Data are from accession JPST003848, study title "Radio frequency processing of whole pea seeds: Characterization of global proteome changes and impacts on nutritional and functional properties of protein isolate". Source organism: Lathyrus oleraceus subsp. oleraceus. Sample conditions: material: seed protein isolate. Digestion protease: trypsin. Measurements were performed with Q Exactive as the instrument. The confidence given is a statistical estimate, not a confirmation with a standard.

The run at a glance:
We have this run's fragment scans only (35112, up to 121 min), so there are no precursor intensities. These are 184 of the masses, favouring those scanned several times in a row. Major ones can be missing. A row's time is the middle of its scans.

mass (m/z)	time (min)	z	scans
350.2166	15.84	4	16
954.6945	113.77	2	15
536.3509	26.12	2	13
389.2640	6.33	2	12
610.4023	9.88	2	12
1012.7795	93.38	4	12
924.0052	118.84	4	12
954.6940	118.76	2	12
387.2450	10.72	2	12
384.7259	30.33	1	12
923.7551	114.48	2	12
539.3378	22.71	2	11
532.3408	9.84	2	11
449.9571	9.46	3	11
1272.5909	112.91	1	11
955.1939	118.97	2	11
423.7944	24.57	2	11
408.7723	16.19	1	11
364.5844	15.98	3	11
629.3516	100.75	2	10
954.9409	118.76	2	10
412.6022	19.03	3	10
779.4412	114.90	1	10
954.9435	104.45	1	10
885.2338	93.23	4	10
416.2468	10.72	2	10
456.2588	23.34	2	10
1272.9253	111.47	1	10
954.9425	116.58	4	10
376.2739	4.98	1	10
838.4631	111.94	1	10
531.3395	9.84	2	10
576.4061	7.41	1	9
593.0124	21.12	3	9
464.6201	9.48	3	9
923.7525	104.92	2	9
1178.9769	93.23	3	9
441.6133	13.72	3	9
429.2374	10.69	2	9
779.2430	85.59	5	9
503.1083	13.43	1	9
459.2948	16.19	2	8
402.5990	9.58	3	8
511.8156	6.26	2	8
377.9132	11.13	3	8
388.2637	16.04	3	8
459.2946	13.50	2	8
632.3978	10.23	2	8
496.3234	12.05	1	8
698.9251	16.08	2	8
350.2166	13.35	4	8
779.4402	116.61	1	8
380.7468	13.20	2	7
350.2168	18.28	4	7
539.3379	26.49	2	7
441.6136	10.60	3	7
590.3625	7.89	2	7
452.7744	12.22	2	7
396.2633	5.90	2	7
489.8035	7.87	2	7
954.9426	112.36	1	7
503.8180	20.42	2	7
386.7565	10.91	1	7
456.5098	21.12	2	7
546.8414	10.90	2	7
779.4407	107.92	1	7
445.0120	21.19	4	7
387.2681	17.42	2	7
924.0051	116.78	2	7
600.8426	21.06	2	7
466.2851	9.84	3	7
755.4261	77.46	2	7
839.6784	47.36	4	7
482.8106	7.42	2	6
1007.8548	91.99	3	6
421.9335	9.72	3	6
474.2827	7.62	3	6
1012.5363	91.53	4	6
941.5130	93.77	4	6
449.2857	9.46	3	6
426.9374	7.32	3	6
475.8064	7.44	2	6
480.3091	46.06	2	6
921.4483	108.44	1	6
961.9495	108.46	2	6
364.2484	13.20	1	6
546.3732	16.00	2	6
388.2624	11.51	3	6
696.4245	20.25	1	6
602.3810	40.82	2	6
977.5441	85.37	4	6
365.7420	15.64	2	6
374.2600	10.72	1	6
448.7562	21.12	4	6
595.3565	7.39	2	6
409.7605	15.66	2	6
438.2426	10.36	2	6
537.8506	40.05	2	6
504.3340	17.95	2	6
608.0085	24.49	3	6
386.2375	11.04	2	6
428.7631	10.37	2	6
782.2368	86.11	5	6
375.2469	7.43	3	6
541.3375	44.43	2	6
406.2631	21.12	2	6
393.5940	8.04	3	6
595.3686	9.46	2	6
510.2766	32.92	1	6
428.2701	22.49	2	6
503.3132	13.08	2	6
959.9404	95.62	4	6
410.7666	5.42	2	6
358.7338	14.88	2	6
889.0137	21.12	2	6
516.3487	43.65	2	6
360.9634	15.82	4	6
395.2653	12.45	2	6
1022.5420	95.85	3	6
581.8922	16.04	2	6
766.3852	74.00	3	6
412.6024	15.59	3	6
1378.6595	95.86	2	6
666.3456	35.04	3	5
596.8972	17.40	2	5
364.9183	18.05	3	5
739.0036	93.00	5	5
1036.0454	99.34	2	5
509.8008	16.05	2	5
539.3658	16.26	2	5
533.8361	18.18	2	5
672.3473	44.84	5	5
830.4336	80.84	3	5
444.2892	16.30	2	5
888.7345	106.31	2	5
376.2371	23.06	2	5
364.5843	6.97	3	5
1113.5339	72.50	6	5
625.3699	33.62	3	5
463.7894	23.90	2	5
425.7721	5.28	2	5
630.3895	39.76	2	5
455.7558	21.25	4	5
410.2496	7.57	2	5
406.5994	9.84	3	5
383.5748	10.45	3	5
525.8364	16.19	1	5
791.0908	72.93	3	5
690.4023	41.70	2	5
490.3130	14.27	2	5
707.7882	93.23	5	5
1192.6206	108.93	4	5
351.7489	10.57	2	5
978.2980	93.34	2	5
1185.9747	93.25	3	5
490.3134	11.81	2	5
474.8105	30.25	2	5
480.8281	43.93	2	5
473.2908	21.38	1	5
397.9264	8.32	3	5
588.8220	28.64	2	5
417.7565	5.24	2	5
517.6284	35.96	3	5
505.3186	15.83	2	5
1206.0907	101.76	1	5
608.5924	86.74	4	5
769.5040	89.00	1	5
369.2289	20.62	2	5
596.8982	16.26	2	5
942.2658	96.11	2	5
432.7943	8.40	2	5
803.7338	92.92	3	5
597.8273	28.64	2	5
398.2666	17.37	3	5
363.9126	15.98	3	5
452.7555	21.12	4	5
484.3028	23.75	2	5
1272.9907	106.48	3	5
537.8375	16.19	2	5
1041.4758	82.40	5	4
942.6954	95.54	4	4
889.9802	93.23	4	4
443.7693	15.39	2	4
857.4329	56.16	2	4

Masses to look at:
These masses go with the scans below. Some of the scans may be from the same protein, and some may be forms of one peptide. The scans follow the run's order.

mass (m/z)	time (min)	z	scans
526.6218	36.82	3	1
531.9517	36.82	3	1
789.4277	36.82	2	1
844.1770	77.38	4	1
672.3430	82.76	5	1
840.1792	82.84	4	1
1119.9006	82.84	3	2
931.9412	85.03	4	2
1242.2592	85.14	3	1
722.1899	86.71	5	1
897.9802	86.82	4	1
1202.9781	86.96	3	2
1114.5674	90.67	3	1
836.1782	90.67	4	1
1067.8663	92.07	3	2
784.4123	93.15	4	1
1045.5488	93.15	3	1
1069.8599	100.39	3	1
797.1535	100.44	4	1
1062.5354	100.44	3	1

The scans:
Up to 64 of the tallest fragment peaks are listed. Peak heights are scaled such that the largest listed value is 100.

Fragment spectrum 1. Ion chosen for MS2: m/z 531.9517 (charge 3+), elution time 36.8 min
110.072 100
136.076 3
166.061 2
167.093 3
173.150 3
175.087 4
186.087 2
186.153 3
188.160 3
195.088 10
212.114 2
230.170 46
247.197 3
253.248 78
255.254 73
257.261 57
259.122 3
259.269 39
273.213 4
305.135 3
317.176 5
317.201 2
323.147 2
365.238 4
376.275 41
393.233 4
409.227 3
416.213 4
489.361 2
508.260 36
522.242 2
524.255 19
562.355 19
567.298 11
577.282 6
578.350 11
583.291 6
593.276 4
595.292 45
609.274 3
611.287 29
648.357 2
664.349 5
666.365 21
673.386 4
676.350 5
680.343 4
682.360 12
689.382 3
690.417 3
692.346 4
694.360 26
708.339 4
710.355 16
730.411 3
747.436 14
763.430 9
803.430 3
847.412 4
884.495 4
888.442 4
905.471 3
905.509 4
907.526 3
Peaks accounted for: 376.275 y(1); 562.355 y(2); 690.417 y(3); 747.436 y(4); 393.233 b(1); 508.260 b(2); 595.292 b(3); 694.360 b(4); 847.412 b(5); 673.386 y(3)-NH3; 730.411 y(4)-NH3; 577.282 b(3)-H2O; 676.350 b(4)-H2O; 365.238 a(1); 567.298 a(3); 666.365 a(4); 110.072 imm H; 136.076 imm Y; 230.170 tag ion
Best candidate: (+229.16)-YDSVH(+15.99)GQWK(+229.16) 45%
From: Glyceraldehyde-3-phosphate dehydrogenase, cytosolic (GAPC1, P34922), if the peptide is right

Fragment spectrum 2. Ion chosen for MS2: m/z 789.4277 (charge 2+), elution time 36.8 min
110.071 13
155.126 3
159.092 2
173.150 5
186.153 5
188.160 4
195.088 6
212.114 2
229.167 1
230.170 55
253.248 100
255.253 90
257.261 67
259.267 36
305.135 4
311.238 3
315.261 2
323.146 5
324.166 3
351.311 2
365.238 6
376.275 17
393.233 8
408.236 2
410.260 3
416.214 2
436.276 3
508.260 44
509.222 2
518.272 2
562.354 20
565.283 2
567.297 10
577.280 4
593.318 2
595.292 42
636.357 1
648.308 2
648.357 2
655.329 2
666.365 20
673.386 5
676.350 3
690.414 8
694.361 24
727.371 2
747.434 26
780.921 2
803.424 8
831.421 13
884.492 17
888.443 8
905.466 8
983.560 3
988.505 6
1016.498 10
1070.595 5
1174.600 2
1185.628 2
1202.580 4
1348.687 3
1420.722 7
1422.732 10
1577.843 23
Peaks accounted for: 376.275 y(1); 562.354 y(2); 690.414 y(3); 747.434 y(4); 884.492 y(5); 983.560 y(6); 1070.595 y(7); 1185.628 y(8); 593.318 y(8)^2; 393.233 b(1); 508.260 b(2); 595.292 b(3); 694.361 b(4); 831.421 b(5); 416.214 b(5)^2; 888.443 b(6); 1016.498 b(7); 1202.580 b(8); 673.386 y(3)-NH3; 577.280 b(3)-H2O; 676.350 b(4)-H2O; 365.238 a(1); 567.297 a(3); 666.365 a(4); 803.424 a(5); 988.505 a(7); 780.921 p-NH3^2; 1577.843 p; 323.146 int. HGQ; 324.166 int. SVH; 509.222 int. HGQW; 110.071 imm H; 159.092 imm W; 230.170 tag ion
Best candidate: (+229.16)-YDSVHGQWK(+229.16) 99%
From: Glyceraldehyde-3-phosphate dehydrogenase, cytosolic (GAPC1, P34922)

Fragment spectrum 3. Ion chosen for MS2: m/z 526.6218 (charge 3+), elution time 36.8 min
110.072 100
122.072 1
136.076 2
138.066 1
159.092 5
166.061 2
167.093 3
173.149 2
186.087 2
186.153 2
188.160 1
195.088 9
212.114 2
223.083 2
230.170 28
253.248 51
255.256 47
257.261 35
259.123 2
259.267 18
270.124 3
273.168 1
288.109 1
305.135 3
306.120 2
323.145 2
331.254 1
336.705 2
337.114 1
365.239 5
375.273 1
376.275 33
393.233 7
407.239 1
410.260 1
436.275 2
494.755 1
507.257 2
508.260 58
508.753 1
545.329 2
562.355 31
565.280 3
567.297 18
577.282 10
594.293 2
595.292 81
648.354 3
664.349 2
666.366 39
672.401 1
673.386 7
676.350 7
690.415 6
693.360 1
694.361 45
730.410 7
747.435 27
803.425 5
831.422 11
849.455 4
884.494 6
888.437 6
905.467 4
The same neutral mass as scan 2, at another charge and at about the same time. The peaks in common include scan 2's b(4), b(5), b(6), y(1), y(2), y(3), y(4) and y(5).
Peaks accounted for: 376.275 y(1); 562.355 y(2); 690.415 y(3); 747.435 y(4); 884.494 y(5); 393.233 b(1); 508.260 b(2); 595.292 b(3); 694.361 b(4); 831.422 b(5); 888.437 b(6); 508.753 b(7)^2; 545.329 y(2)-NH3; 273.168 y(2)-NH3^2; 672.401 y(3)-H2O; 673.386 y(3)-NH3; 730.410 y(4)-NH3; 577.282 b(3)-H2O; 676.350 b(4)-H2O; 365.239 a(1); 567.297 a(3); 666.366 a(4); 803.425 a(5); 167.093 int. HG-CO; 186.087 int. GQ; 195.088 int. HG; 323.145 int. HGQ; 110.072 imm H; 136.076 imm Y; 159.092 imm W; 230.170 tag ion
Best candidate: (+229.16)-YDSVHGQWK(+229.16) 99%
From: Glyceraldehyde-3-phosphate dehydrogenase, cytosolic (GAPC1, P34922)

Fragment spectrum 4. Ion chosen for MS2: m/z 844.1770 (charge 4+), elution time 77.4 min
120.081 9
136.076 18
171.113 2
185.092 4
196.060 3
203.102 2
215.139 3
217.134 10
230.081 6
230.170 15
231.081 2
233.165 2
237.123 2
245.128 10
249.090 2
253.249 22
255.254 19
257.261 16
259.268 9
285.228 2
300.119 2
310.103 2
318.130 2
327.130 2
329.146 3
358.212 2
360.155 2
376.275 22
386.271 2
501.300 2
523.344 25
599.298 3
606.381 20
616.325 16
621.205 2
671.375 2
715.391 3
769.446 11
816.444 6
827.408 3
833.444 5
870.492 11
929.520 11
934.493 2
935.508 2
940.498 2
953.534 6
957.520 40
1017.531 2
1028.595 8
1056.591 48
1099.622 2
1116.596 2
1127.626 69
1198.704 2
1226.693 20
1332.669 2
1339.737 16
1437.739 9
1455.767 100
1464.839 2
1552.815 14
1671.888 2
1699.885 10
Peaks accounted for: 376.275 y(1); 523.344 y(2); 833.444 y(4); 934.493 y(5); 386.271 b(1); 501.300 b(2); 616.325 b(3); 715.391 b(4); 957.520 b(6); 1056.591 b(7); 1127.626 b(8); 1226.693 b(9); 1455.767 b(11); 1552.815 b(12); 1699.885 b(13); 606.381 y(3)-CH4SO; 769.446 y(4)-CH4SO; 870.492 y(5)-CH4SO; 1017.531 y(6)-CH4SO; 599.298 b(3)-NH3; 827.408 b(5)-NH3; 940.498 b(6)-NH3; 929.520 a(6); 1028.595 a(7); 1198.704 a(9); 1671.888 a(13); 171.113 int. VA; 185.092 int. TT-H2O; 203.102 int. TT; 215.139 int. IT; 217.134 int. PF-CO; 231.081 int. M(+15.99)T-H2O; 245.128 int. PF; 249.090 int. M(+15.99)T; 300.119 int. TTD-H2O; 318.130 int. TTD; 327.130 int. NDP; 329.146 int. VND; 358.212 int. PFI; 360.155 int. DPF; 120.081 imm F; 136.076 imm Y; 230.170 tag ion
Best candidate: (+229.16)-RDDVELVAVNDPFITTDYM(+15.99)TYM(+15.99)FK(+229.16) 99%
From: Glyceraldehyde-3-phosphate dehydrogenase, cytosolic (GAPC1, P34922)

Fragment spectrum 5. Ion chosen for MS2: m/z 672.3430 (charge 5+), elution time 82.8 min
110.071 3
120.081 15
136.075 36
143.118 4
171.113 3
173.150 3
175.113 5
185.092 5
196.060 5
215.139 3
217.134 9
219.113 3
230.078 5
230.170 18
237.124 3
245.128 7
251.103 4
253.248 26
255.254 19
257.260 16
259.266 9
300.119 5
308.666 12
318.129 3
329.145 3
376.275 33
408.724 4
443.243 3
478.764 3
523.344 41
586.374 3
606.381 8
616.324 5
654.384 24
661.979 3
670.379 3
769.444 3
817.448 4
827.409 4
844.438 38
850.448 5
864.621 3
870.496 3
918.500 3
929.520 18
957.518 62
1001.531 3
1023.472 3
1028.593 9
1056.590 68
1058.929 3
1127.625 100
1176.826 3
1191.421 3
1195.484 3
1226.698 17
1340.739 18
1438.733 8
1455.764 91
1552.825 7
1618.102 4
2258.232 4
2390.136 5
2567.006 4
Against scan 4, this peptide measures about 16.00 Da lighter. The peaks in common include scan 4's b(6), b(7), b(8), b(9), b(11), b(12), y(1) and y(2). Moved by the same mass: that scan's y(4) to 817.448, y(5) to 918.500.
Peaks accounted for: 376.275 y(1); 523.344 y(2); 654.384 y(3); 817.448 y(4); 918.500 y(5); 616.324 b(3); 308.666 b(3)^2; 844.438 b(5); 957.518 b(6); 1056.590 b(7); 1127.625 b(8); 1226.698 b(9); 1340.739 b(10); 1455.764 b(11); 1552.825 b(12); 850.448 b(13)^2; 1001.531 y(6)-CH4SO; 827.409 b(5)-NH3; 1438.733 b(11)-NH3; 929.520 a(6); 1028.593 a(7); 143.118 int. VA-CO; 171.113 int. VA; 215.139 int. IT; 217.134 int. PF-CO; 230.078 int. ND; 245.128 int. PF; 300.119 int. TTD-H2O; 318.129 int. TTD; 329.145 int. VND; 120.081 imm F; 136.075 imm Y; 230.170 tag ion
Best candidate: (+229.16)-RDDVELVAVNDPFITTDYM(+15.99)TYMFK(+229.16) 99%
From: Glyceraldehyde-3-phosphate dehydrogenase, cytosolic (GAPC1, P34922)

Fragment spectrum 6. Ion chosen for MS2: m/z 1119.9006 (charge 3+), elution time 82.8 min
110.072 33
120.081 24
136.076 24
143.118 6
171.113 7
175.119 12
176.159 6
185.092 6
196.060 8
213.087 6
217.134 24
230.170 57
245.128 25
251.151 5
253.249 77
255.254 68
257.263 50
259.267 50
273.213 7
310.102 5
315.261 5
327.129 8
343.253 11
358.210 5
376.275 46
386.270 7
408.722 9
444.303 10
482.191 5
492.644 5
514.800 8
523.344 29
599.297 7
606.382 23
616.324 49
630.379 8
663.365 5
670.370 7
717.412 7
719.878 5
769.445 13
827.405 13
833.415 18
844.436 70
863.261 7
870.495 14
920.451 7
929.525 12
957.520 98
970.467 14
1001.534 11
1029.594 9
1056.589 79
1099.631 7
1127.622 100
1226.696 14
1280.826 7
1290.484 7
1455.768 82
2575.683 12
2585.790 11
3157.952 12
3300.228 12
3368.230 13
The same neutral mass as scan 5, at another charge and at about the same time. A modification may sit on another residue here, which would move the fragments between the two sites. Shared peaks include that scan's b(5), b(6), b(7), b(8), b(9), b(11), y(1) and y(2).
Peaks accounted for: 376.275 y(1); 523.344 y(2); 386.270 b(1); 251.151 b(2)^2; 616.324 b(3); 844.436 b(5); 957.520 b(6); 1056.589 b(7); 1127.622 b(8); 1226.696 b(9); 1455.768 b(11); 606.382 y(3)-CH4SO; 769.445 y(4)-CH4SO; 870.495 y(5)-CH4SO; 1001.534 y(6)-CH4SO; 599.297 b(3)-NH3; 827.405 b(5)-NH3; 719.878 b(11)-NH3^2; 929.525 a(6); 1099.631 a(8); 143.118 int. VA-CO; 171.113 int. VA; 185.092 int. DP-CO; 213.087 int. DP; 217.134 int. PF-CO; 245.128 int. PF; 327.129 int. NDP; 358.210 int. PFI; 120.081 imm F; 136.076 imm Y; 230.170 tag ion
Best candidate: (+229.16)-RDDVELVAVNDPFITTDYMTYM(+15.99)FK(+229.16) 90%; (+229.16)-RDDVELVAVNDPFITTDYM(+15.99)TYMFK(+229.16) 10%
Too few site-determining ions to place the modification firmly.
From: Glyceraldehyde-3-phosphate dehydrogenase, cytosolic (GAPC1, P34922)

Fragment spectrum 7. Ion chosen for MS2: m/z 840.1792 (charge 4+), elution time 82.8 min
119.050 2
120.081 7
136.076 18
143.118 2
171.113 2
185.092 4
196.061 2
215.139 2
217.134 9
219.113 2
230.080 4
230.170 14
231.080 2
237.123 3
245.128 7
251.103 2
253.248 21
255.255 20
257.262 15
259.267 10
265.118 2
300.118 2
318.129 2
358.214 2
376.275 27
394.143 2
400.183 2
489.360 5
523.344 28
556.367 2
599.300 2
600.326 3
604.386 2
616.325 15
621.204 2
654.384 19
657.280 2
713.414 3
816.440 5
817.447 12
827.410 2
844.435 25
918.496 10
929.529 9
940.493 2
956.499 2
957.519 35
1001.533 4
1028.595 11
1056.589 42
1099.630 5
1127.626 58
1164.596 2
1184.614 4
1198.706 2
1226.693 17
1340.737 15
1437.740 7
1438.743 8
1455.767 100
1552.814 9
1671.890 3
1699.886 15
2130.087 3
Same neutral mass as scan 6, in a different charge state and at about the same time. A modification may sit on another residue here, which would move the fragments between the two sites. Shared peaks include scan 6's b(5), b(6), b(7), b(8), b(9), b(11), y(1) and y(2).
Peaks accounted for: 376.275 y(1); 523.344 y(2); 654.384 y(3); 817.447 y(4); 918.496 y(5); 616.325 b(3); 844.435 b(5); 957.519 b(6); 1056.589 b(7); 1127.626 b(8); 1226.693 b(9); 1340.737 b(10); 1455.767 b(11); 1552.814 b(12); 1699.886 b(13); 2130.087 b(17); 1001.533 y(6)-CH4SO; 1164.596 y(7)-CH4SO; 599.300 b(3)-NH3; 827.410 b(5)-NH3; 940.493 b(6)-NH3; 1437.740 b(11)-H2O; 1438.743 b(11)-NH3; 816.440 a(5); 929.529 a(6); 1028.595 a(7); 1099.630 a(8); 1198.706 a(9); 1671.890 a(13); 143.118 int. VA-CO; 171.113 int. VA; 215.139 int. IT; 217.134 int. PF-CO; 237.123 int. TY-CO; 245.128 int. PF; 265.118 int. TY; 300.118 int. TTD-H2O; 318.129 int. TTD; 358.214 int. PFI; 400.183 int. AVND; 120.081 imm F; 136.076 imm Y; 230.170 tag ion
Best candidate: (+229.16)-RDDVELVAVNDPFITTDYM(+15.99)TYMFK(+229.16) 99%
From: Glyceraldehyde-3-phosphate dehydrogenase, cytosolic (GAPC1, P34922)

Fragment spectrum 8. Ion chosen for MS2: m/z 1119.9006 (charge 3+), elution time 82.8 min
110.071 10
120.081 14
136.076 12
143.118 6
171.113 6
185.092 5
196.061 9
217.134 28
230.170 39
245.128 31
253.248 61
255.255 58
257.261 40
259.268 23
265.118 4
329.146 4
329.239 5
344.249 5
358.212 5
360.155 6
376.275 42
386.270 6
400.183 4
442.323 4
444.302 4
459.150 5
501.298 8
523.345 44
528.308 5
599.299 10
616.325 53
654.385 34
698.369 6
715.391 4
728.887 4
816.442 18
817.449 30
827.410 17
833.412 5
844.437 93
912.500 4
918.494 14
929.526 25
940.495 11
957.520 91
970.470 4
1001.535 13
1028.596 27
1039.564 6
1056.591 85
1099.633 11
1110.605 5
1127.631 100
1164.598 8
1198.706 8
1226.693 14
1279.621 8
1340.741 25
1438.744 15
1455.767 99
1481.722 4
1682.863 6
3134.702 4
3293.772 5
Same precursor as scan 6 and at about the same time. A modification may sit on another residue here, which would move the fragments between the two sites. Recurring here: scan 6's b(5), b(6), b(7), b(8), b(9), b(11), y(1) and y(2).
Peaks accounted for: 376.275 y(1); 523.345 y(2); 654.385 y(3); 817.449 y(4); 918.494 y(5); 386.270 b(1); 501.298 b(2); 616.325 b(3); 715.391 b(4); 844.437 b(5); 957.520 b(6); 1056.591 b(7); 1127.631 b(8); 1226.693 b(9); 1340.741 b(10); 1455.767 b(11); 1001.535 y(6)-CH4SO; 1164.598 y(7)-CH4SO; 1279.621 y(8)-CH4SO; 1481.722 y(10)-CH4SO; 599.299 b(3)-NH3; 698.369 b(4)-NH3; 827.410 b(5)-NH3; 940.495 b(6)-NH3; 1039.564 b(7)-NH3; 1110.605 b(8)-NH3; 1438.744 b(11)-NH3; 1682.863 b(13)-NH3; 816.442 a(5); 929.526 a(6); 1028.596 a(7); 1099.633 a(8); 1198.706 a(9); 143.118 int. VA-CO; 171.113 int. VA; 217.134 int. PF-CO; 245.128 int. PF; 265.118 int. TY; 329.146 int. VND; 358.212 int. PFI; 360.155 int. DPF; 400.183 int. AVND; 120.081 imm F; 136.076 imm Y; 230.170 tag ion
Best candidate: (+229.16)-RDDVELVAVNDPFITTDYM(+15.99)TYMFK(+229.16) 99%
From: Glyceraldehyde-3-phosphate dehydrogenase, cytosolic (GAPC1, P34922)

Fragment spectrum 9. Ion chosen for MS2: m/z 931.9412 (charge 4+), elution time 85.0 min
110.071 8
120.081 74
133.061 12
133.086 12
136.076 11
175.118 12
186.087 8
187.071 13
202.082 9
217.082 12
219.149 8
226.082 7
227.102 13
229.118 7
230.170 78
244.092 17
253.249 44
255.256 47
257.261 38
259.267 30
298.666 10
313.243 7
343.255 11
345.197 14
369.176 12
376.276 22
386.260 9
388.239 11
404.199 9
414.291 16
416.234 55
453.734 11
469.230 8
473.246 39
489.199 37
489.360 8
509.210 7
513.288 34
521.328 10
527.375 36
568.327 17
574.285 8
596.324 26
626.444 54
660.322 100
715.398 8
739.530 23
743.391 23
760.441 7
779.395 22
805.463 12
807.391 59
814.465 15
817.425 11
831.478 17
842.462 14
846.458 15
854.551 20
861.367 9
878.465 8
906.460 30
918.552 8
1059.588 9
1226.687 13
Peaks accounted for: 133.061 y(1); 345.197 b(1); 416.234 b(2); 513.288 b(3); 660.322 b(4); 807.391 b(5); 906.460 b(6); 217.082 y(2)-NH3; 596.324 b(4)-CH4SO; 743.391 b(5)-CH4SO; 842.462 b(6)-CH4SO; 388.239 a(2); 779.395 a(5); 878.465 a(6); 489.199 int. PEFD; 120.081 imm F; 136.076 imm Y; 230.170 tag ion
Best candidate: [+229.1629]-DAPM[+15.9949]FVVGVNENEYK[+229.1629]PEFDIISNASC[+45.9877]TTN 85%
From: Glyceraldehyde-3-phosphate dehydrogenase, cytosolic (GAPC1, P34922)

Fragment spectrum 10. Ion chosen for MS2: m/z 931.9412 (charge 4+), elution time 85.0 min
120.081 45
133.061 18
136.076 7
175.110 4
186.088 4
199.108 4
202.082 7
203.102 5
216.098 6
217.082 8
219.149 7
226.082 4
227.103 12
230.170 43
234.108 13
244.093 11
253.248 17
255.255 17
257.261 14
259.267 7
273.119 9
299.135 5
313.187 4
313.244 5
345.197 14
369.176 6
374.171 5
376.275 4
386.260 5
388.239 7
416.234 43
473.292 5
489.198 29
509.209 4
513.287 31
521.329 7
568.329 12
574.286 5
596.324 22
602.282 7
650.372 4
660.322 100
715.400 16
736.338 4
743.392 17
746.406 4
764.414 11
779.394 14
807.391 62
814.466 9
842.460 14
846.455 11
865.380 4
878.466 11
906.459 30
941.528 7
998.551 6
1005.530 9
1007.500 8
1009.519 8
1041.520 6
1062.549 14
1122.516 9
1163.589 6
Same precursor as scan 9 and at about the same time. Recurring here: scan 9's b(1), b(2), b(3), b(4), b(5), b(6) and y(1).
Peaks accounted for: 133.061 y(1); 234.108 y(2); 345.197 b(1); 416.234 b(2); 513.287 b(3); 660.322 b(4); 807.391 b(5); 906.459 b(6); 1005.530 b(7); 1062.549 b(8); 216.098 y(2)-H2O; 217.082 y(2)-NH3; 596.324 b(4)-CH4SO; 743.392 b(5)-CH4SO; 842.460 b(6)-CH4SO; 941.528 b(7)-CH4SO; 998.551 b(8)-CH4SO; 388.239 a(2); 779.394 a(5); 878.466 a(6); 186.088 int. NA; 199.108 int. PE-CO; 202.082 int. SN; 203.102 int. TT; 226.082 int. NE-H2O; 227.103 int. PE; 244.093 int. NE; 273.119 int. SNA; 374.171 int. PEF; 489.198 int. PEFD; 521.329 int. YK[+229.1629]; 602.282 int. PEFDI; 650.372 int. EYK[+229.1629]; 764.414 int. NEYK[+229.1629]; 120.081 imm F; 136.076 imm Y; 230.170 tag ion
Best candidate: [+229.1629]-DAPM[+15.9949]FVVGVNENEYK[+229.1629]PEFDIISNASC[+45.9877]TTN 85%
From: Glyceraldehyde-3-phosphate dehydrogenase, cytosolic (GAPC1, P34922)

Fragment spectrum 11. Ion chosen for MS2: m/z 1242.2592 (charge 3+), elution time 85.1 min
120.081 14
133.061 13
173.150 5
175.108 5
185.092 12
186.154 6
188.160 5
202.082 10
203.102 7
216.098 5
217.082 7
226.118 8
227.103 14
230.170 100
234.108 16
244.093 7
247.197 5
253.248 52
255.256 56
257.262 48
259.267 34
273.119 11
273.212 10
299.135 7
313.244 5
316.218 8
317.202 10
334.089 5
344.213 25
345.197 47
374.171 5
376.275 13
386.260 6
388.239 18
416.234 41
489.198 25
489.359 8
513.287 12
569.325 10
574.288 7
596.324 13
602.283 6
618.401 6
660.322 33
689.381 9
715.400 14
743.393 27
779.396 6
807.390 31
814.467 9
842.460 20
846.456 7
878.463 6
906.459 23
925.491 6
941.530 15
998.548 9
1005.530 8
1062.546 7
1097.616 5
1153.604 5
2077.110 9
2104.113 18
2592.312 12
Same neutral mass as scan 9, in a different charge state and at about the same time. Recurring here: that scan's b(1), b(2), b(3), b(4), b(5), b(6) and y(1).
Peaks accounted for: 133.061 y(1); 234.108 y(2); 345.197 b(1); 416.234 b(2); 513.287 b(3); 660.322 b(4); 807.390 b(5); 906.459 b(6); 1005.530 b(7); 1062.546 b(8); 216.098 y(2)-H2O; 217.082 y(2)-NH3; 596.324 b(4)-CH4SO; 743.393 b(5)-CH4SO; 842.460 b(6)-CH4SO; 941.530 b(7)-CH4SO; 998.548 b(8)-CH4SO; 1097.616 b(9)-CH4SO; 2104.113 b(15)-CH4SO; 2592.312 b(19)-CH4SO; 317.202 a(1); 388.239 a(2); 779.396 a(5); 878.463 a(6); 273.119 int. SNA; 374.171 int. PEF; 489.198 int. PEFD; 602.283 int. PEFDI; 120.081 imm F; 230.170 tag ion
Best candidate: [+229.1629]-DAPM[+15.9949]FVVGVNENEYK[+229.1629]PEFDIISNASC[+45.9877]TTN 90%
From: Glyceraldehyde-3-phosphate dehydrogenase, cytosolic (GAPC1, P34922)

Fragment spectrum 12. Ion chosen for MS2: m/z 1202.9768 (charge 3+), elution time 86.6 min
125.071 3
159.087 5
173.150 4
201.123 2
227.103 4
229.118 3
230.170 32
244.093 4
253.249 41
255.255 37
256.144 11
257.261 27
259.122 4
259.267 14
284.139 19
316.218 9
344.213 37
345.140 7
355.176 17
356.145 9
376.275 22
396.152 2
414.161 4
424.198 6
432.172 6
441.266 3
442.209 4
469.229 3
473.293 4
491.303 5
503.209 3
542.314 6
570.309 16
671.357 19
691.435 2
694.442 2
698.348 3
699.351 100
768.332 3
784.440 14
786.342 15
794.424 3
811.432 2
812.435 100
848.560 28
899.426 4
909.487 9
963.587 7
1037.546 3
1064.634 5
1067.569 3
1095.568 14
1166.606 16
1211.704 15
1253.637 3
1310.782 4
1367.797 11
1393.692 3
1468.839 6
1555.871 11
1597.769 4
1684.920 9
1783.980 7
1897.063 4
Peaks accounted for: 376.275 y(1); 491.303 y(2); 848.560 y(3); 963.587 y(4); 1064.634 y(5); 1211.704 y(6); 1310.782 y(7); 1367.797 y(8); 1468.839 y(9); 1555.871 y(10); 1684.920 y(11); 1783.980 y(12); 1897.063 y(13); 344.213 b(1); 441.266 b(2); 570.309 b(3); 699.351 b(4); 812.435 b(5); 909.487 b(6); 1095.568 b(7); 1166.606 b(8); 1253.637 b(9); 1597.769 b(13); 473.293 y(2)-H2O; 794.424 b(5)-H2O; 1393.692 b(11)-H2O; 316.218 a(1); 542.314 a(3); 671.357 a(4); 784.440 a(5); 1067.569 a(7); 201.123 int. DI-CO; 227.103 int. PE; 229.118 int. DI; 244.093 int. GAD; 256.144 int. PW-CO; 284.139 int. PW; 345.140 int. TGAD; 355.176 int. PWA; 356.145 int. PEE; 442.209 int. PWAS; 469.229 int. PEEI; 230.170 tag ion
Best candidate: (+229.16)-NPEEIPWASTGADIIVESTGVFTDK(+229.16)DK(+229.16) 99%
From: Glyceraldehyde-3-phosphate dehydrogenase, cytosolic (GAPC1, P34922)

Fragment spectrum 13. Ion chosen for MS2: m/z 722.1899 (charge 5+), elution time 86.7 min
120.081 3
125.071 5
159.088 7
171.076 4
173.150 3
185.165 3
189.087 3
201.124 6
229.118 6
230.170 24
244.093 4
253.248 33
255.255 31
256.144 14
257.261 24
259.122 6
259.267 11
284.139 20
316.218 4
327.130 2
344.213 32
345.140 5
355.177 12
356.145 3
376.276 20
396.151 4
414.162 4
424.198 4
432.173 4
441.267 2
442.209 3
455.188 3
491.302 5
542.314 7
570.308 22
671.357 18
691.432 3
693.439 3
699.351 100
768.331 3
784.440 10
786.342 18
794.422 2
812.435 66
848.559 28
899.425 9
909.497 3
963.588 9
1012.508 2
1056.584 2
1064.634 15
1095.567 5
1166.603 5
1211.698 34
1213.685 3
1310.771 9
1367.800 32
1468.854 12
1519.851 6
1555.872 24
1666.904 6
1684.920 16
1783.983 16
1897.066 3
The same neutral mass as scan 12, in a different charge state and at about the same time. Recurring here: that scan's y(5), y(6), y(7), y(8), y(10), y(11), y(12) and y(13).
Peaks accounted for: 376.276 y(1); 491.302 y(2); 848.559 y(3); 963.588 y(4); 1064.634 y(5); 1211.698 y(6); 1310.771 y(7); 1367.800 y(8); 1555.872 y(10); 1684.920 y(11); 1783.983 y(12); 1897.066 y(13); 344.213 b(1); 441.267 b(2); 570.308 b(3); 699.351 b(4); 812.435 b(5); 1095.567 b(7); 1166.603 b(8); 1666.904 y(11)-H2O; 794.422 b(5)-H2O; 316.218 a(1); 542.314 a(3); 671.357 a(4); 784.440 a(5); 171.076 int. ST-H2O; 189.087 int. ST; 201.124 int. DI-CO; 229.118 int. DI; 244.093 int. GAD; 256.144 int. PW-CO; 284.139 int. PW; 345.140 int. TGAD; 355.177 int. PWA; 356.145 int. PEE; 442.209 int. PWAS; 120.081 imm F; 230.170 tag ion
Best candidate: (+229.16)-NPEEIPWASTGADIIVESTGVFTDK(+229.16)DK(+229.16) 99%
From: Glyceraldehyde-3-phosphate dehydrogenase, cytosolic (GAPC1, P34922)

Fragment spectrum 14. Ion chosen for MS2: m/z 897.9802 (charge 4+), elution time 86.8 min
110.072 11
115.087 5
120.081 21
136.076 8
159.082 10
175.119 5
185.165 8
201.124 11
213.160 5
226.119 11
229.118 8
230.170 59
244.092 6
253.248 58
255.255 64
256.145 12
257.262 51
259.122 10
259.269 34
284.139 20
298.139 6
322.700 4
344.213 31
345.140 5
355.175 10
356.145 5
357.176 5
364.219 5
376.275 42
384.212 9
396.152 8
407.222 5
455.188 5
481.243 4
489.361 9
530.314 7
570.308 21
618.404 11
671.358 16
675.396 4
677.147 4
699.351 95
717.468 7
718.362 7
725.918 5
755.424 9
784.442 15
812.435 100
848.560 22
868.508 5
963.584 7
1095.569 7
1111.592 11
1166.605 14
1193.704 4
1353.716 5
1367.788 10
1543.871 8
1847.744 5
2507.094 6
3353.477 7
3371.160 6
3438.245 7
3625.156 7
Peaks accounted for: 376.275 y(1); 848.560 y(3); 963.584 y(4); 675.396 y(8)^2; 725.918 y(9)^2; 344.213 b(1); 570.308 b(3); 699.351 b(4); 812.435 b(5); 1095.569 b(7); 1166.605 b(8); 671.358 a(4); 784.442 a(5); 244.092 int. GAD; 345.140 int. TGAD; 355.175 int. PWA; 356.145 int. PEE; 357.176 int. GADI; 120.081 imm F; 230.170 tag ion
Best candidate: (+229.16)-NPEEIPWASTGADIIVESTGVFT(-18.01)DK(+229.16)DK(+229.16) 25%; (+229.16)-NPEEIPWASTGADIIVEST(-18.01)GVFTDK(+229.16)DK(+229.16) 5%
Too few site-determining ions to place the modification firmly.
From: Glyceraldehyde-3-phosphate dehydrogenase, cytosolic (GAPC1, P34922), if the peptide is right

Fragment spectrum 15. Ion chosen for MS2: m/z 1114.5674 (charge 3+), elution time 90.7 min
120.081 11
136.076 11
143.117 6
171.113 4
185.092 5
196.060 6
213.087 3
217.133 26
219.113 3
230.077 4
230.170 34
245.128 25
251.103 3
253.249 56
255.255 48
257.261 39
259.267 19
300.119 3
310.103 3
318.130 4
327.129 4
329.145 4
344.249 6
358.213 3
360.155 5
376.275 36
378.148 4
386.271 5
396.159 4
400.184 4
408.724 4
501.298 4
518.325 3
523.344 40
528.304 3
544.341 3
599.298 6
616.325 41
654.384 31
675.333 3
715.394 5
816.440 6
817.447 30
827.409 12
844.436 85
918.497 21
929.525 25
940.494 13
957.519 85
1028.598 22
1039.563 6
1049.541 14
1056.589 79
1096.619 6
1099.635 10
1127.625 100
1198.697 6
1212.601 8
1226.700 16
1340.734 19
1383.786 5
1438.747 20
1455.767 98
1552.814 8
Relative to scan 5, the neutral mass is about 16.00 Da lighter. The peaks in common include that scan's b(10), b(11), b(12), y(1), y(2), y(3), y(4) and y(5).
Peaks accounted for: 376.275 y(1); 523.344 y(2); 654.384 y(3); 817.447 y(4); 918.497 y(5); 1049.541 y(6); 1212.601 y(7); 386.271 b(1); 501.298 b(2); 616.325 b(3); 715.394 b(4); 844.436 b(5); 957.519 b(6); 1056.589 b(7); 1127.625 b(8); 1226.700 b(9); 1340.734 b(10); 1455.767 b(11); 1552.814 b(12); 599.298 b(3)-NH3; 827.409 b(5)-NH3; 940.494 b(6)-NH3; 1039.563 b(7)-NH3; 1438.747 b(11)-NH3; 816.440 a(5); 929.525 a(6); 1028.598 a(7); 1099.635 a(8); 1198.697 a(9); 143.117 int. VA-CO; 171.113 int. VA; 185.092 int. DP-CO; 213.087 int. DP; 217.133 int. PF-CO; 230.077 int. ND; 245.128 int. PF; 300.119 int. TTD-H2O; 318.130 int. TTD; 327.129 int. NDP; 329.145 int. VND; 358.213 int. PFI; 360.155 int. DPF; 378.148 int. YMT-H2O; 396.159 int. YMT; 400.184 int. AVND; 675.333 int. PFITTD; 120.081 imm F; 136.076 imm Y; 230.170 tag ion
Best candidate: (+229.16)-RDDVELVAVNDPFITTDYMTYMFK(+229.16) 99%
From: Glyceraldehyde-3-phosphate dehydrogenase, cytosolic (GAPC1, P34922)

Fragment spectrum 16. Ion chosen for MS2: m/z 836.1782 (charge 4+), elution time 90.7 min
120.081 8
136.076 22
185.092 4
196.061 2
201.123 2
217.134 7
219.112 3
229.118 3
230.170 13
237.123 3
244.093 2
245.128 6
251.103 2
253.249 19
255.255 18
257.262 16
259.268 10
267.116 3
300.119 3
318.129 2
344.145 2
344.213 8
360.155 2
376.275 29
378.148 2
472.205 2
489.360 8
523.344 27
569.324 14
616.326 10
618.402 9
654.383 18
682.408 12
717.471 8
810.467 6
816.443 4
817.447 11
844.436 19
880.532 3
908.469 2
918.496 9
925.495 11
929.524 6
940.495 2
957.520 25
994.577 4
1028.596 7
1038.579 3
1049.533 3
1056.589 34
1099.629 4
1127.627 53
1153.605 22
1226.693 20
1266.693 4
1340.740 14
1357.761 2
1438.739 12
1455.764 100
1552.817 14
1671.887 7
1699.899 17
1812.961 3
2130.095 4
The same neutral mass as scan 15, in a different charge state and at about the same time. The peaks in common include that scan's b(11), b(12), y(1), y(2), y(3), y(4), y(5) and y(6).
Peaks accounted for: 376.275 y(1); 523.344 y(2); 654.383 y(3); 817.447 y(4); 918.496 y(5); 1049.533 y(6); 616.326 b(3); 844.436 b(5); 957.520 b(6); 1056.589 b(7); 1127.627 b(8); 1226.693 b(9); 1340.740 b(10); 1455.764 b(11); 1552.817 b(12); 1699.899 b(13); 1812.961 b(14); 2130.095 b(17); 940.495 b(6)-NH3; 1038.579 b(7)-H2O; 1438.739 b(11)-NH3; 816.443 a(5); 929.524 a(6); 1028.596 a(7); 1099.629 a(8); 1671.887 a(13); 201.123 int. VE-CO; 217.134 int. PF-CO; 229.118 int. VE; 245.128 int. PF; 300.119 int. TTD-H2O; 318.129 int. TTD; 344.145 int. DVE; 360.155 int. DPF; 120.081 imm F; 136.076 imm Y; 230.170 tag ion
Best candidate: (+229.16)-RDDVELVAVNDPFITTDYMTYMFK(+229.16) 99%
From: Glyceraldehyde-3-phosphate dehydrogenase, cytosolic (GAPC1, P34922)

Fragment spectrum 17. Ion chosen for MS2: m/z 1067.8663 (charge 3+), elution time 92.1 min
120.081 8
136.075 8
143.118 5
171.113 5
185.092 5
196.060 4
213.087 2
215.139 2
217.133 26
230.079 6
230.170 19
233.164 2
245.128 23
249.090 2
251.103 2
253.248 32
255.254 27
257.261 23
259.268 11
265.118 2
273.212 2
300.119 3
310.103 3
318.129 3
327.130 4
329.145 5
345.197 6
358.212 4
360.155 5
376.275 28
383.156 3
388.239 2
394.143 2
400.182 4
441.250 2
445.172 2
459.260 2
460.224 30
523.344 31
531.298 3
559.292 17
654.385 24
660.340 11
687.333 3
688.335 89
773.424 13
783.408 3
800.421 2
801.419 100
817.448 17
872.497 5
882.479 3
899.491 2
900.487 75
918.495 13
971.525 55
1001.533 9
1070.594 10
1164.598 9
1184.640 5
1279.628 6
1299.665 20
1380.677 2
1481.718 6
Against scan 5, this peptide measures about 156.10 Da lighter. Shared peaks include that scan's y(1), y(2), y(3), y(4) and y(5). Shifted by that mass: that scan's b(3) to 460.224 (b(2) here), b(5) to 688.335 (b(4) here), b(6) to 801.419 (b(5) here), b(7) to 900.487 (b(6) here), b(8) to 971.525 (b(7) here).
Peaks accounted for: 376.275 y(1); 523.344 y(2); 654.385 y(3); 817.448 y(4); 918.495 y(5); 345.197 b(1); 460.224 b(2); 559.292 b(3); 688.335 b(4); 801.419 b(5); 900.487 b(6); 971.525 b(7); 1070.594 b(8); 1184.640 b(9); 1299.665 b(10); 800.421 y(4)-NH3; 1001.533 y(6)-CH4SO; 1164.598 y(7)-CH4SO; 1279.628 y(8)-CH4SO; 1380.677 y(9)-CH4SO; 1481.718 y(10)-CH4SO; 783.408 b(5)-H2O; 882.479 b(6)-H2O; 531.298 a(3); 660.340 a(4); 773.424 a(5); 872.497 a(6); 143.118 int. VA-CO; 171.113 int. VA; 185.092 int. DP-CO; 213.087 int. DP; 215.139 int. IT; 217.133 int. PF-CO; 230.079 int. ND; 245.128 int. PF; 249.090 int. M(+15.99)T; 265.118 int. TY; 300.119 int. TTD-H2O; 318.129 int. TTD; 327.130 int. NDP; 329.145 int. VND; 358.212 int. PFI; 360.155 int. DPF; 400.182 int. AVND; 459.260 int. PFIT; 120.081 imm F; 136.075 imm Y; 230.170 tag ion
Best candidate: (+229.16)-DDVELVAVNDPFITTDYM(+15.99)TYMFK(+229.16) 99%
From: Glyceraldehyde-3-phosphate dehydrogenase, cytosolic (GAPC1, P34922)

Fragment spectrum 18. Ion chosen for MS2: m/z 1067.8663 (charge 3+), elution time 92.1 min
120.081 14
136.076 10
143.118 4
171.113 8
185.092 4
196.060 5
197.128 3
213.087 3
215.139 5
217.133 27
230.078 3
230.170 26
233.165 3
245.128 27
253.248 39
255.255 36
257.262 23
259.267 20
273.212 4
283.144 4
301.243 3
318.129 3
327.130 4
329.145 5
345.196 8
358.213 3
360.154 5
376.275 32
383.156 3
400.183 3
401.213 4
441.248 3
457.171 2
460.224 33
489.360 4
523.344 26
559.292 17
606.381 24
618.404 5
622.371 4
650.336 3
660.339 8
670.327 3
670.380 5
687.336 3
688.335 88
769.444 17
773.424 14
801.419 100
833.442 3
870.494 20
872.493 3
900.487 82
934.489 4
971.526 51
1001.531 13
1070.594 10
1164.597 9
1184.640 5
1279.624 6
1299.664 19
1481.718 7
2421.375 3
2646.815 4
The same precursor as scan 17 and at about the same time. A modification may sit on another residue here, which would move the fragments between the two sites. The peaks in common include scan 17's b(5), b(6), b(7), b(8), b(9), b(10), y(1) and y(2).
Peaks accounted for: 376.275 y(1); 523.344 y(2); 670.380 y(3); 833.442 y(4); 934.489 y(5); 345.196 b(1); 460.224 b(2); 559.292 b(3); 688.335 b(4); 801.419 b(5); 900.487 b(6); 971.526 b(7); 1070.594 b(8); 1184.640 b(9); 1299.664 b(10); 606.381 y(3)-CH4SO; 769.444 y(4)-CH4SO; 870.494 y(5)-CH4SO; 1001.531 y(6)-CH4SO; 1164.597 y(7)-CH4SO; 1279.624 y(8)-CH4SO; 1481.718 y(10)-CH4SO; 670.327 b(4)-H2O; 660.339 a(4); 773.424 a(5); 872.493 a(6); 143.118 int. VA-CO; 171.113 int. VA; 185.092 int. DP-CO; 197.128 int. IT-H2O; 213.087 int. DP; 215.139 int. IT; 217.133 int. PF-CO; 230.078 int. ND; 245.128 int. PF; 318.129 int. TTD; 327.130 int. NDP; 329.145 int. VND; 358.213 int. PFI; 360.154 int. DPF; 400.183 int. AVND; 120.081 imm F; 136.076 imm Y; 230.170 tag ion
Best candidate: (+229.16)-DDVELVAVNDPFITTDYMTYM(+15.99)FK(+229.16) 99%
From: Glyceraldehyde-3-phosphate dehydrogenase, cytosolic (GAPC1, P34922)

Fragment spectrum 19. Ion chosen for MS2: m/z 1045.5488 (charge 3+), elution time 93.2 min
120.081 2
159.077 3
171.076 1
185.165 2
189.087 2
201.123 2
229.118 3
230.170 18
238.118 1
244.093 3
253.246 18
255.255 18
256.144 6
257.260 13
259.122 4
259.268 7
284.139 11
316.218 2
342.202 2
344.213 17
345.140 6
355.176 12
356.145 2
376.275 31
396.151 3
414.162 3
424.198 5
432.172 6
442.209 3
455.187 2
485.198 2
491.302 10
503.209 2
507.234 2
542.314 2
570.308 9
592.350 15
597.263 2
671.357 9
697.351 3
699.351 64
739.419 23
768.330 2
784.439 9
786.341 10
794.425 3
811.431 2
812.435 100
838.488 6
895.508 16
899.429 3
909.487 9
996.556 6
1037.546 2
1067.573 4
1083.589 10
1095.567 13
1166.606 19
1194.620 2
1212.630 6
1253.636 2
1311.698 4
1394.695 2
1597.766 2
Relative to scan 12, this peptide measures about 472.28 Da lighter. Recurring here: that scan's b(5), b(6), b(7), b(8), b(9), b(13), y(1) and y(2). Moved by the same mass: scan 12's y(5) to 592.350 (y(3) here), y(6) to 739.419 (y(4) here), y(7) to 838.488 (y(5) here), y(8) to 895.508 (y(6) here), y(9) to 996.556 (y(7) here).
Peaks accounted for: 376.275 y(1); 491.302 y(2); 592.350 y(3); 739.419 y(4); 838.488 y(5); 895.508 y(6); 996.556 y(7); 1083.589 y(8); 1212.630 y(9); 1311.698 y(10); 344.213 b(1); 570.308 b(3); 699.351 b(4); 812.435 b(5); 909.487 b(6); 1095.567 b(7); 1166.606 b(8); 1253.636 b(9); 1597.766 b(13); 1194.620 y(9)-H2O; 794.425 b(5)-H2O; 316.218 a(1); 542.314 a(3); 671.357 a(4); 784.439 a(5); 1067.573 a(7); 159.077 int. AS; 171.076 int. ST-H2O; 189.087 int. ST; 201.123 int. DI-CO; 229.118 int. DI; 244.093 int. GAD; 256.144 int. PW-CO; 284.139 int. PW; 342.202 int. DII; 345.140 int. TGAD; 355.176 int. PWA; 356.145 int. PEE; 442.209 int. PWAS; 120.081 imm F; 230.170 tag ion
Best candidate: (+229.16)-NPEEIPWASTGADIIVESTGVFTDK(+229.16) 99%
From: Glyceraldehyde-3-phosphate dehydrogenase, cytosolic (GAPC1, P34922)

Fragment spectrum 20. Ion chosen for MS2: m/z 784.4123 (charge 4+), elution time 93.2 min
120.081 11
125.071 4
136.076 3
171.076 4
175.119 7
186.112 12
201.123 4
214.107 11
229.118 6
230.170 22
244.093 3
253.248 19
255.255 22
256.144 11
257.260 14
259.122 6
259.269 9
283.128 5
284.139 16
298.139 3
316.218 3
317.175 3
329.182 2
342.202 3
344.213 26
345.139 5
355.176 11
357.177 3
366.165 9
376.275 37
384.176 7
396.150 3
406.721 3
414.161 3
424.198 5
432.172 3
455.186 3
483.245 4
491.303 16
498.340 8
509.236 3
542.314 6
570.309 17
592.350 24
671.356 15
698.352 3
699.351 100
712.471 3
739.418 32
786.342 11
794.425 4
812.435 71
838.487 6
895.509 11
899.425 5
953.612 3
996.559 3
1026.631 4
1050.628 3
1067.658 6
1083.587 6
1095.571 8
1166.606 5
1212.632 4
The same neutral mass as scan 19, at another charge and at about the same time. Shared peaks include that scan's y(2), y(3), y(4), y(5), y(6), y(7), y(8) and y(9).
Peaks accounted for: 376.275 y(1); 491.303 y(2); 592.350 y(3); 739.418 y(4); 838.487 y(5); 895.509 y(6); 996.559 y(7); 1083.587 y(8); 1212.632 y(9); 344.213 b(1); 570.309 b(3); 699.351 b(4); 812.435 b(5); 1095.571 b(7); 1166.606 b(8); 794.425 b(5)-H2O; 316.218 a(1); 542.314 a(3); 671.356 a(4); 201.123 int. DI-CO; 229.118 int. DI; 244.093 int. GAD; 256.144 int. PW-CO; 284.139 int. PW; 342.202 int. DII; 345.139 int. TGAD; 355.176 int. PWA; 357.177 int. GADI; 120.081 imm F; 230.170 tag ion
Best candidate: (+229.16)-NPEEIPWASTGADIIVESTGVFTDK(+229.16) 99%
From: Glyceraldehyde-3-phosphate dehydrogenase, cytosolic (GAPC1, P34922)

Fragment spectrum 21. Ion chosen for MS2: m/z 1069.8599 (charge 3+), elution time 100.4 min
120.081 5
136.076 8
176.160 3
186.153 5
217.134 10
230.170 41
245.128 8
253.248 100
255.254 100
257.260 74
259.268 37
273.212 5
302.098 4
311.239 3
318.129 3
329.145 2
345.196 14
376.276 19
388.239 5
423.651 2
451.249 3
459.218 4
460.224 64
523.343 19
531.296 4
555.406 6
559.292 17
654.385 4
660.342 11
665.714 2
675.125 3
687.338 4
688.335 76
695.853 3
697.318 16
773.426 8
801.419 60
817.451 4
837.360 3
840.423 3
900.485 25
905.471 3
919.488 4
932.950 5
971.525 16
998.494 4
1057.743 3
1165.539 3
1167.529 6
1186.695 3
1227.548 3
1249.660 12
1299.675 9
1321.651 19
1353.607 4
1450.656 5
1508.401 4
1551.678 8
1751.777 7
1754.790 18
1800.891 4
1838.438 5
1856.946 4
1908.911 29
Compared with scan 17, the neutral mass is about 5.98 Da heavier. The peaks in common include that scan's b(4), b(5), b(6), b(7), y(1), y(2), y(3) and y(4).
Peaks accounted for: 376.276 y(1); 523.343 y(2); 654.385 y(3); 817.451 y(4); 1450.656 y(9); 1908.911 y(13); 345.196 b(1); 460.224 b(2); 559.292 b(3); 688.335 b(4); 801.419 b(5); 900.485 b(6); 971.525 b(7); 531.296 a(3); 660.342 a(4); 773.426 a(5); 217.134 int. PF-CO; 245.128 int. PF; 329.145 int. VND; 697.318 int. PFITTD(+21.98); 120.081 imm F; 136.076 imm Y; 230.170 tag ion
Best candidate: (+229.16)-DDVELVAVNDPFITTDYMTYMFK(+229.16) with a sodium ion in place of a proton (+21.982 Da) (unlocalised) 90%
From: Glyceraldehyde-3-phosphate dehydrogenase, cytosolic (GAPC1, P34922)

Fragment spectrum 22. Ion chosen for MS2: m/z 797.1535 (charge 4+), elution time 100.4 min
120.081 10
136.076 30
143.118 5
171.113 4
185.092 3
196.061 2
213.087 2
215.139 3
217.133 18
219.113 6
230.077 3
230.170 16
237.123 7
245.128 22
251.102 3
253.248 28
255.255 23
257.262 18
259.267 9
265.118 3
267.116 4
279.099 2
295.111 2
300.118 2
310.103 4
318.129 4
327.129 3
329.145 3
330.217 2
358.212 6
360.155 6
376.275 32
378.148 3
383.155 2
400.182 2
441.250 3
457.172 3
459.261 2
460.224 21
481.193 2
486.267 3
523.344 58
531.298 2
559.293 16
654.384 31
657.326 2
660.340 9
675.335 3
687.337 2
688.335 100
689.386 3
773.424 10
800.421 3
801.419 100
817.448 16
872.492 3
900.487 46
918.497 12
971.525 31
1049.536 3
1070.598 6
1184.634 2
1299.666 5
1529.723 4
Compared with scan 17, this peptide measures about 15.99 Da lighter. Shared peaks include scan 17's b(8), b(9), b(10), y(1), y(2), y(3), y(4) and y(5).
Peaks accounted for: 376.275 y(1); 523.344 y(2); 654.384 y(3); 817.448 y(4); 918.497 y(5); 1049.536 y(6); 1529.723 y(10); 460.224 b(2); 559.293 b(3); 688.335 b(4); 801.419 b(5); 900.487 b(6); 971.525 b(7); 1070.598 b(8); 1184.634 b(9); 1299.666 b(10); 800.421 y(4)-NH3; 531.298 a(3); 660.340 a(4); 773.424 a(5); 872.492 a(6); 143.118 int. VA-CO; 171.113 int. VA; 185.092 int. DP-CO; 213.087 int. DP; 215.139 int. IT; 217.133 int. PF-CO; 230.077 int. ND; 237.123 int. TY-CO; 245.128 int. PF; 251.102 int. DY-CO; 265.118 int. TY; 267.116 int. YM-CO; 279.099 int. DY; 295.111 int. YM; 300.118 int. TTD-H2O; 318.129 int. TTD; 327.129 int. NDP; 329.145 int. VND; 358.212 int. PFI; 360.155 int. DPF; 400.182 int. AVND; 459.261 int. PFIT; 481.193 int. TTDY; 675.335 int. PFITTD; 120.081 imm F; 136.076 imm Y; 230.170 tag ion
Best candidate: (+229.16)-DDVELVAVNDPFITTDYMTYMFK(+229.16) 99%
From: Glyceraldehyde-3-phosphate dehydrogenase, cytosolic (GAPC1, P34922)

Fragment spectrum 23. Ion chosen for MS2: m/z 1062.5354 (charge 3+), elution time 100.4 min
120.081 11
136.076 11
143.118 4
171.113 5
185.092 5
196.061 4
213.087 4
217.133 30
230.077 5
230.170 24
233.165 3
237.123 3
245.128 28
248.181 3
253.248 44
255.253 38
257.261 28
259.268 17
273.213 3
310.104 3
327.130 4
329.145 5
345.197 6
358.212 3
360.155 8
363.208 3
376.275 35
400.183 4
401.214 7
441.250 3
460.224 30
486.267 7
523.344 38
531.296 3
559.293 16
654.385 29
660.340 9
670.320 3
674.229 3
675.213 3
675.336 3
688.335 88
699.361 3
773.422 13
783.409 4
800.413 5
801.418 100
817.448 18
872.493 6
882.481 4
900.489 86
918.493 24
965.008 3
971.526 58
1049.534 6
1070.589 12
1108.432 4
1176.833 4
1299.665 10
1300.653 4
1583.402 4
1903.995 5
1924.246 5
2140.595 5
The same neutral mass as scan 22, at another charge and at about the same time. The peaks in common include scan 22's b(8), b(10), y(1), y(2), y(3), y(4), y(5) and y(6).
Peaks accounted for: 376.275 y(1); 523.344 y(2); 654.385 y(3); 817.448 y(4); 918.493 y(5); 1049.534 y(6); 345.197 b(1); 460.224 b(2); 559.293 b(3); 688.335 b(4); 801.418 b(5); 900.489 b(6); 971.526 b(7); 1070.589 b(8); 1299.665 b(10); 670.320 b(4)-H2O; 783.409 b(5)-H2O; 882.481 b(6)-H2O; 531.296 a(3); 660.340 a(4); 773.422 a(5); 872.493 a(6); 143.118 int. VA-CO; 171.113 int. VA; 185.092 int. DP-CO; 213.087 int. DP; 217.133 int. PF-CO; 230.077 int. ND; 245.128 int. PF; 327.130 int. NDP; 329.145 int. VND; 358.212 int. PFI; 360.155 int. DPF; 400.183 int. AVND; 675.336 int. PFITTD; 120.081 imm F; 136.076 imm Y; 230.170 tag ion
Best candidate: (+229.16)-DDVELVAVNDPFITTDYMTYMFK(+229.16) 99%
From: Glyceraldehyde-3-phosphate dehydrogenase, cytosolic (GAPC1, P34922)

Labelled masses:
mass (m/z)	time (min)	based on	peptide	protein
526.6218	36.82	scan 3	(+229.16)-YDSVHGQWK(+229.16)	GAPC1
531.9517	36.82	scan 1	(+229.16)-YDSVH(+15.99)GQWK(+229.16) (only a guess)	GAPC1, if the peptide is right
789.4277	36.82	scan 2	(+229.16)-YDSVHGQWK(+229.16)	GAPC1
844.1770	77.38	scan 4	(+229.16)-RDDVELVAVNDPFITTDYM(+15.99)TYM(+15.99)FK(+229.16)	GAPC1
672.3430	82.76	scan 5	(+229.16)-RDDVELVAVNDPFITTDYM(+15.99)TYMFK(+229.16)	GAPC1
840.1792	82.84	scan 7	(+229.16)-RDDVELVAVNDPFITTDYM(+15.99)TYMFK(+229.16)	GAPC1
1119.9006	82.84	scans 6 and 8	(+229.16)-RDDVELVAVNDPFITTDYM(+15.99)TYMFK(+229.16)	GAPC1
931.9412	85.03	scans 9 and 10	[+229.1629]-DAPM[+15.9949]FVVGVNENEYK[+229.1629]PEFDIISNASC[+45.9877]TTN	GAPC1
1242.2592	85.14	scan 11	[+229.1629]-DAPM[+15.9949]FVVGVNENEYK[+229.1629]PEFDIISNASC[+45.9877]TTN	GAPC1
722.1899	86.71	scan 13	(+229.16)-NPEEIPWASTGADIIVESTGVFTDK(+229.16)DK(+229.16)	GAPC1
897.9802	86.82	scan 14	(+229.16)-NPEEIPWASTGADIIVESTGVFT(-18.01)DK(+229.16)DK(+229.16) (only a guess)	GAPC1, if the peptide is right
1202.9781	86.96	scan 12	(+229.16)-NPEEIPWASTGADIIVESTGVFTDK(+229.16)DK(+229.16)	GAPC1
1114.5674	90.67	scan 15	(+229.16)-RDDVELVAVNDPFITTDYMTYMFK(+229.16)	GAPC1
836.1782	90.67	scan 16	(+229.16)-RDDVELVAVNDPFITTDYMTYMFK(+229.16)	GAPC1
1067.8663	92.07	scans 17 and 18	(+229.16)-DDVELVAVNDPFITTDYMTYM(+15.99)FK(+229.16)	GAPC1
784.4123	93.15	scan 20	(+229.16)-NPEEIPWASTGADIIVESTGVFTDK(+229.16)	GAPC1
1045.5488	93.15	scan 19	(+229.16)-NPEEIPWASTGADIIVESTGVFTDK(+229.16)	GAPC1
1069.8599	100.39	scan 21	(+229.16)-DDVELVAVNDPFITTDYMTYMFK(+229.16) and a sodium ion in place of a proton (+21.982 Da), position not fixed by the fragments	GAPC1
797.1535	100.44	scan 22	(+229.16)-DDVELVAVNDPFITTDYMTYMFK(+229.16)	GAPC1
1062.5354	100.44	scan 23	(+229.16)-DDVELVAVNDPFITTDYMTYMFK(+229.16)	GAPC1

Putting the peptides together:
- Scans 2, 3, 4, 5, 6, 7, 8, 9, 10, 11, 12, 13, 15, 16, 17, 18, 19, 20, 21, 22 and 23: 6 peptides of Glyceraldehyde-3-phosphate dehydrogenase, cytosolic (GAPC1, P34922). These scans cover residues 26-58, 84-110 and 130-158 of its 338 residues. Scans 1 and 14 may belong here too.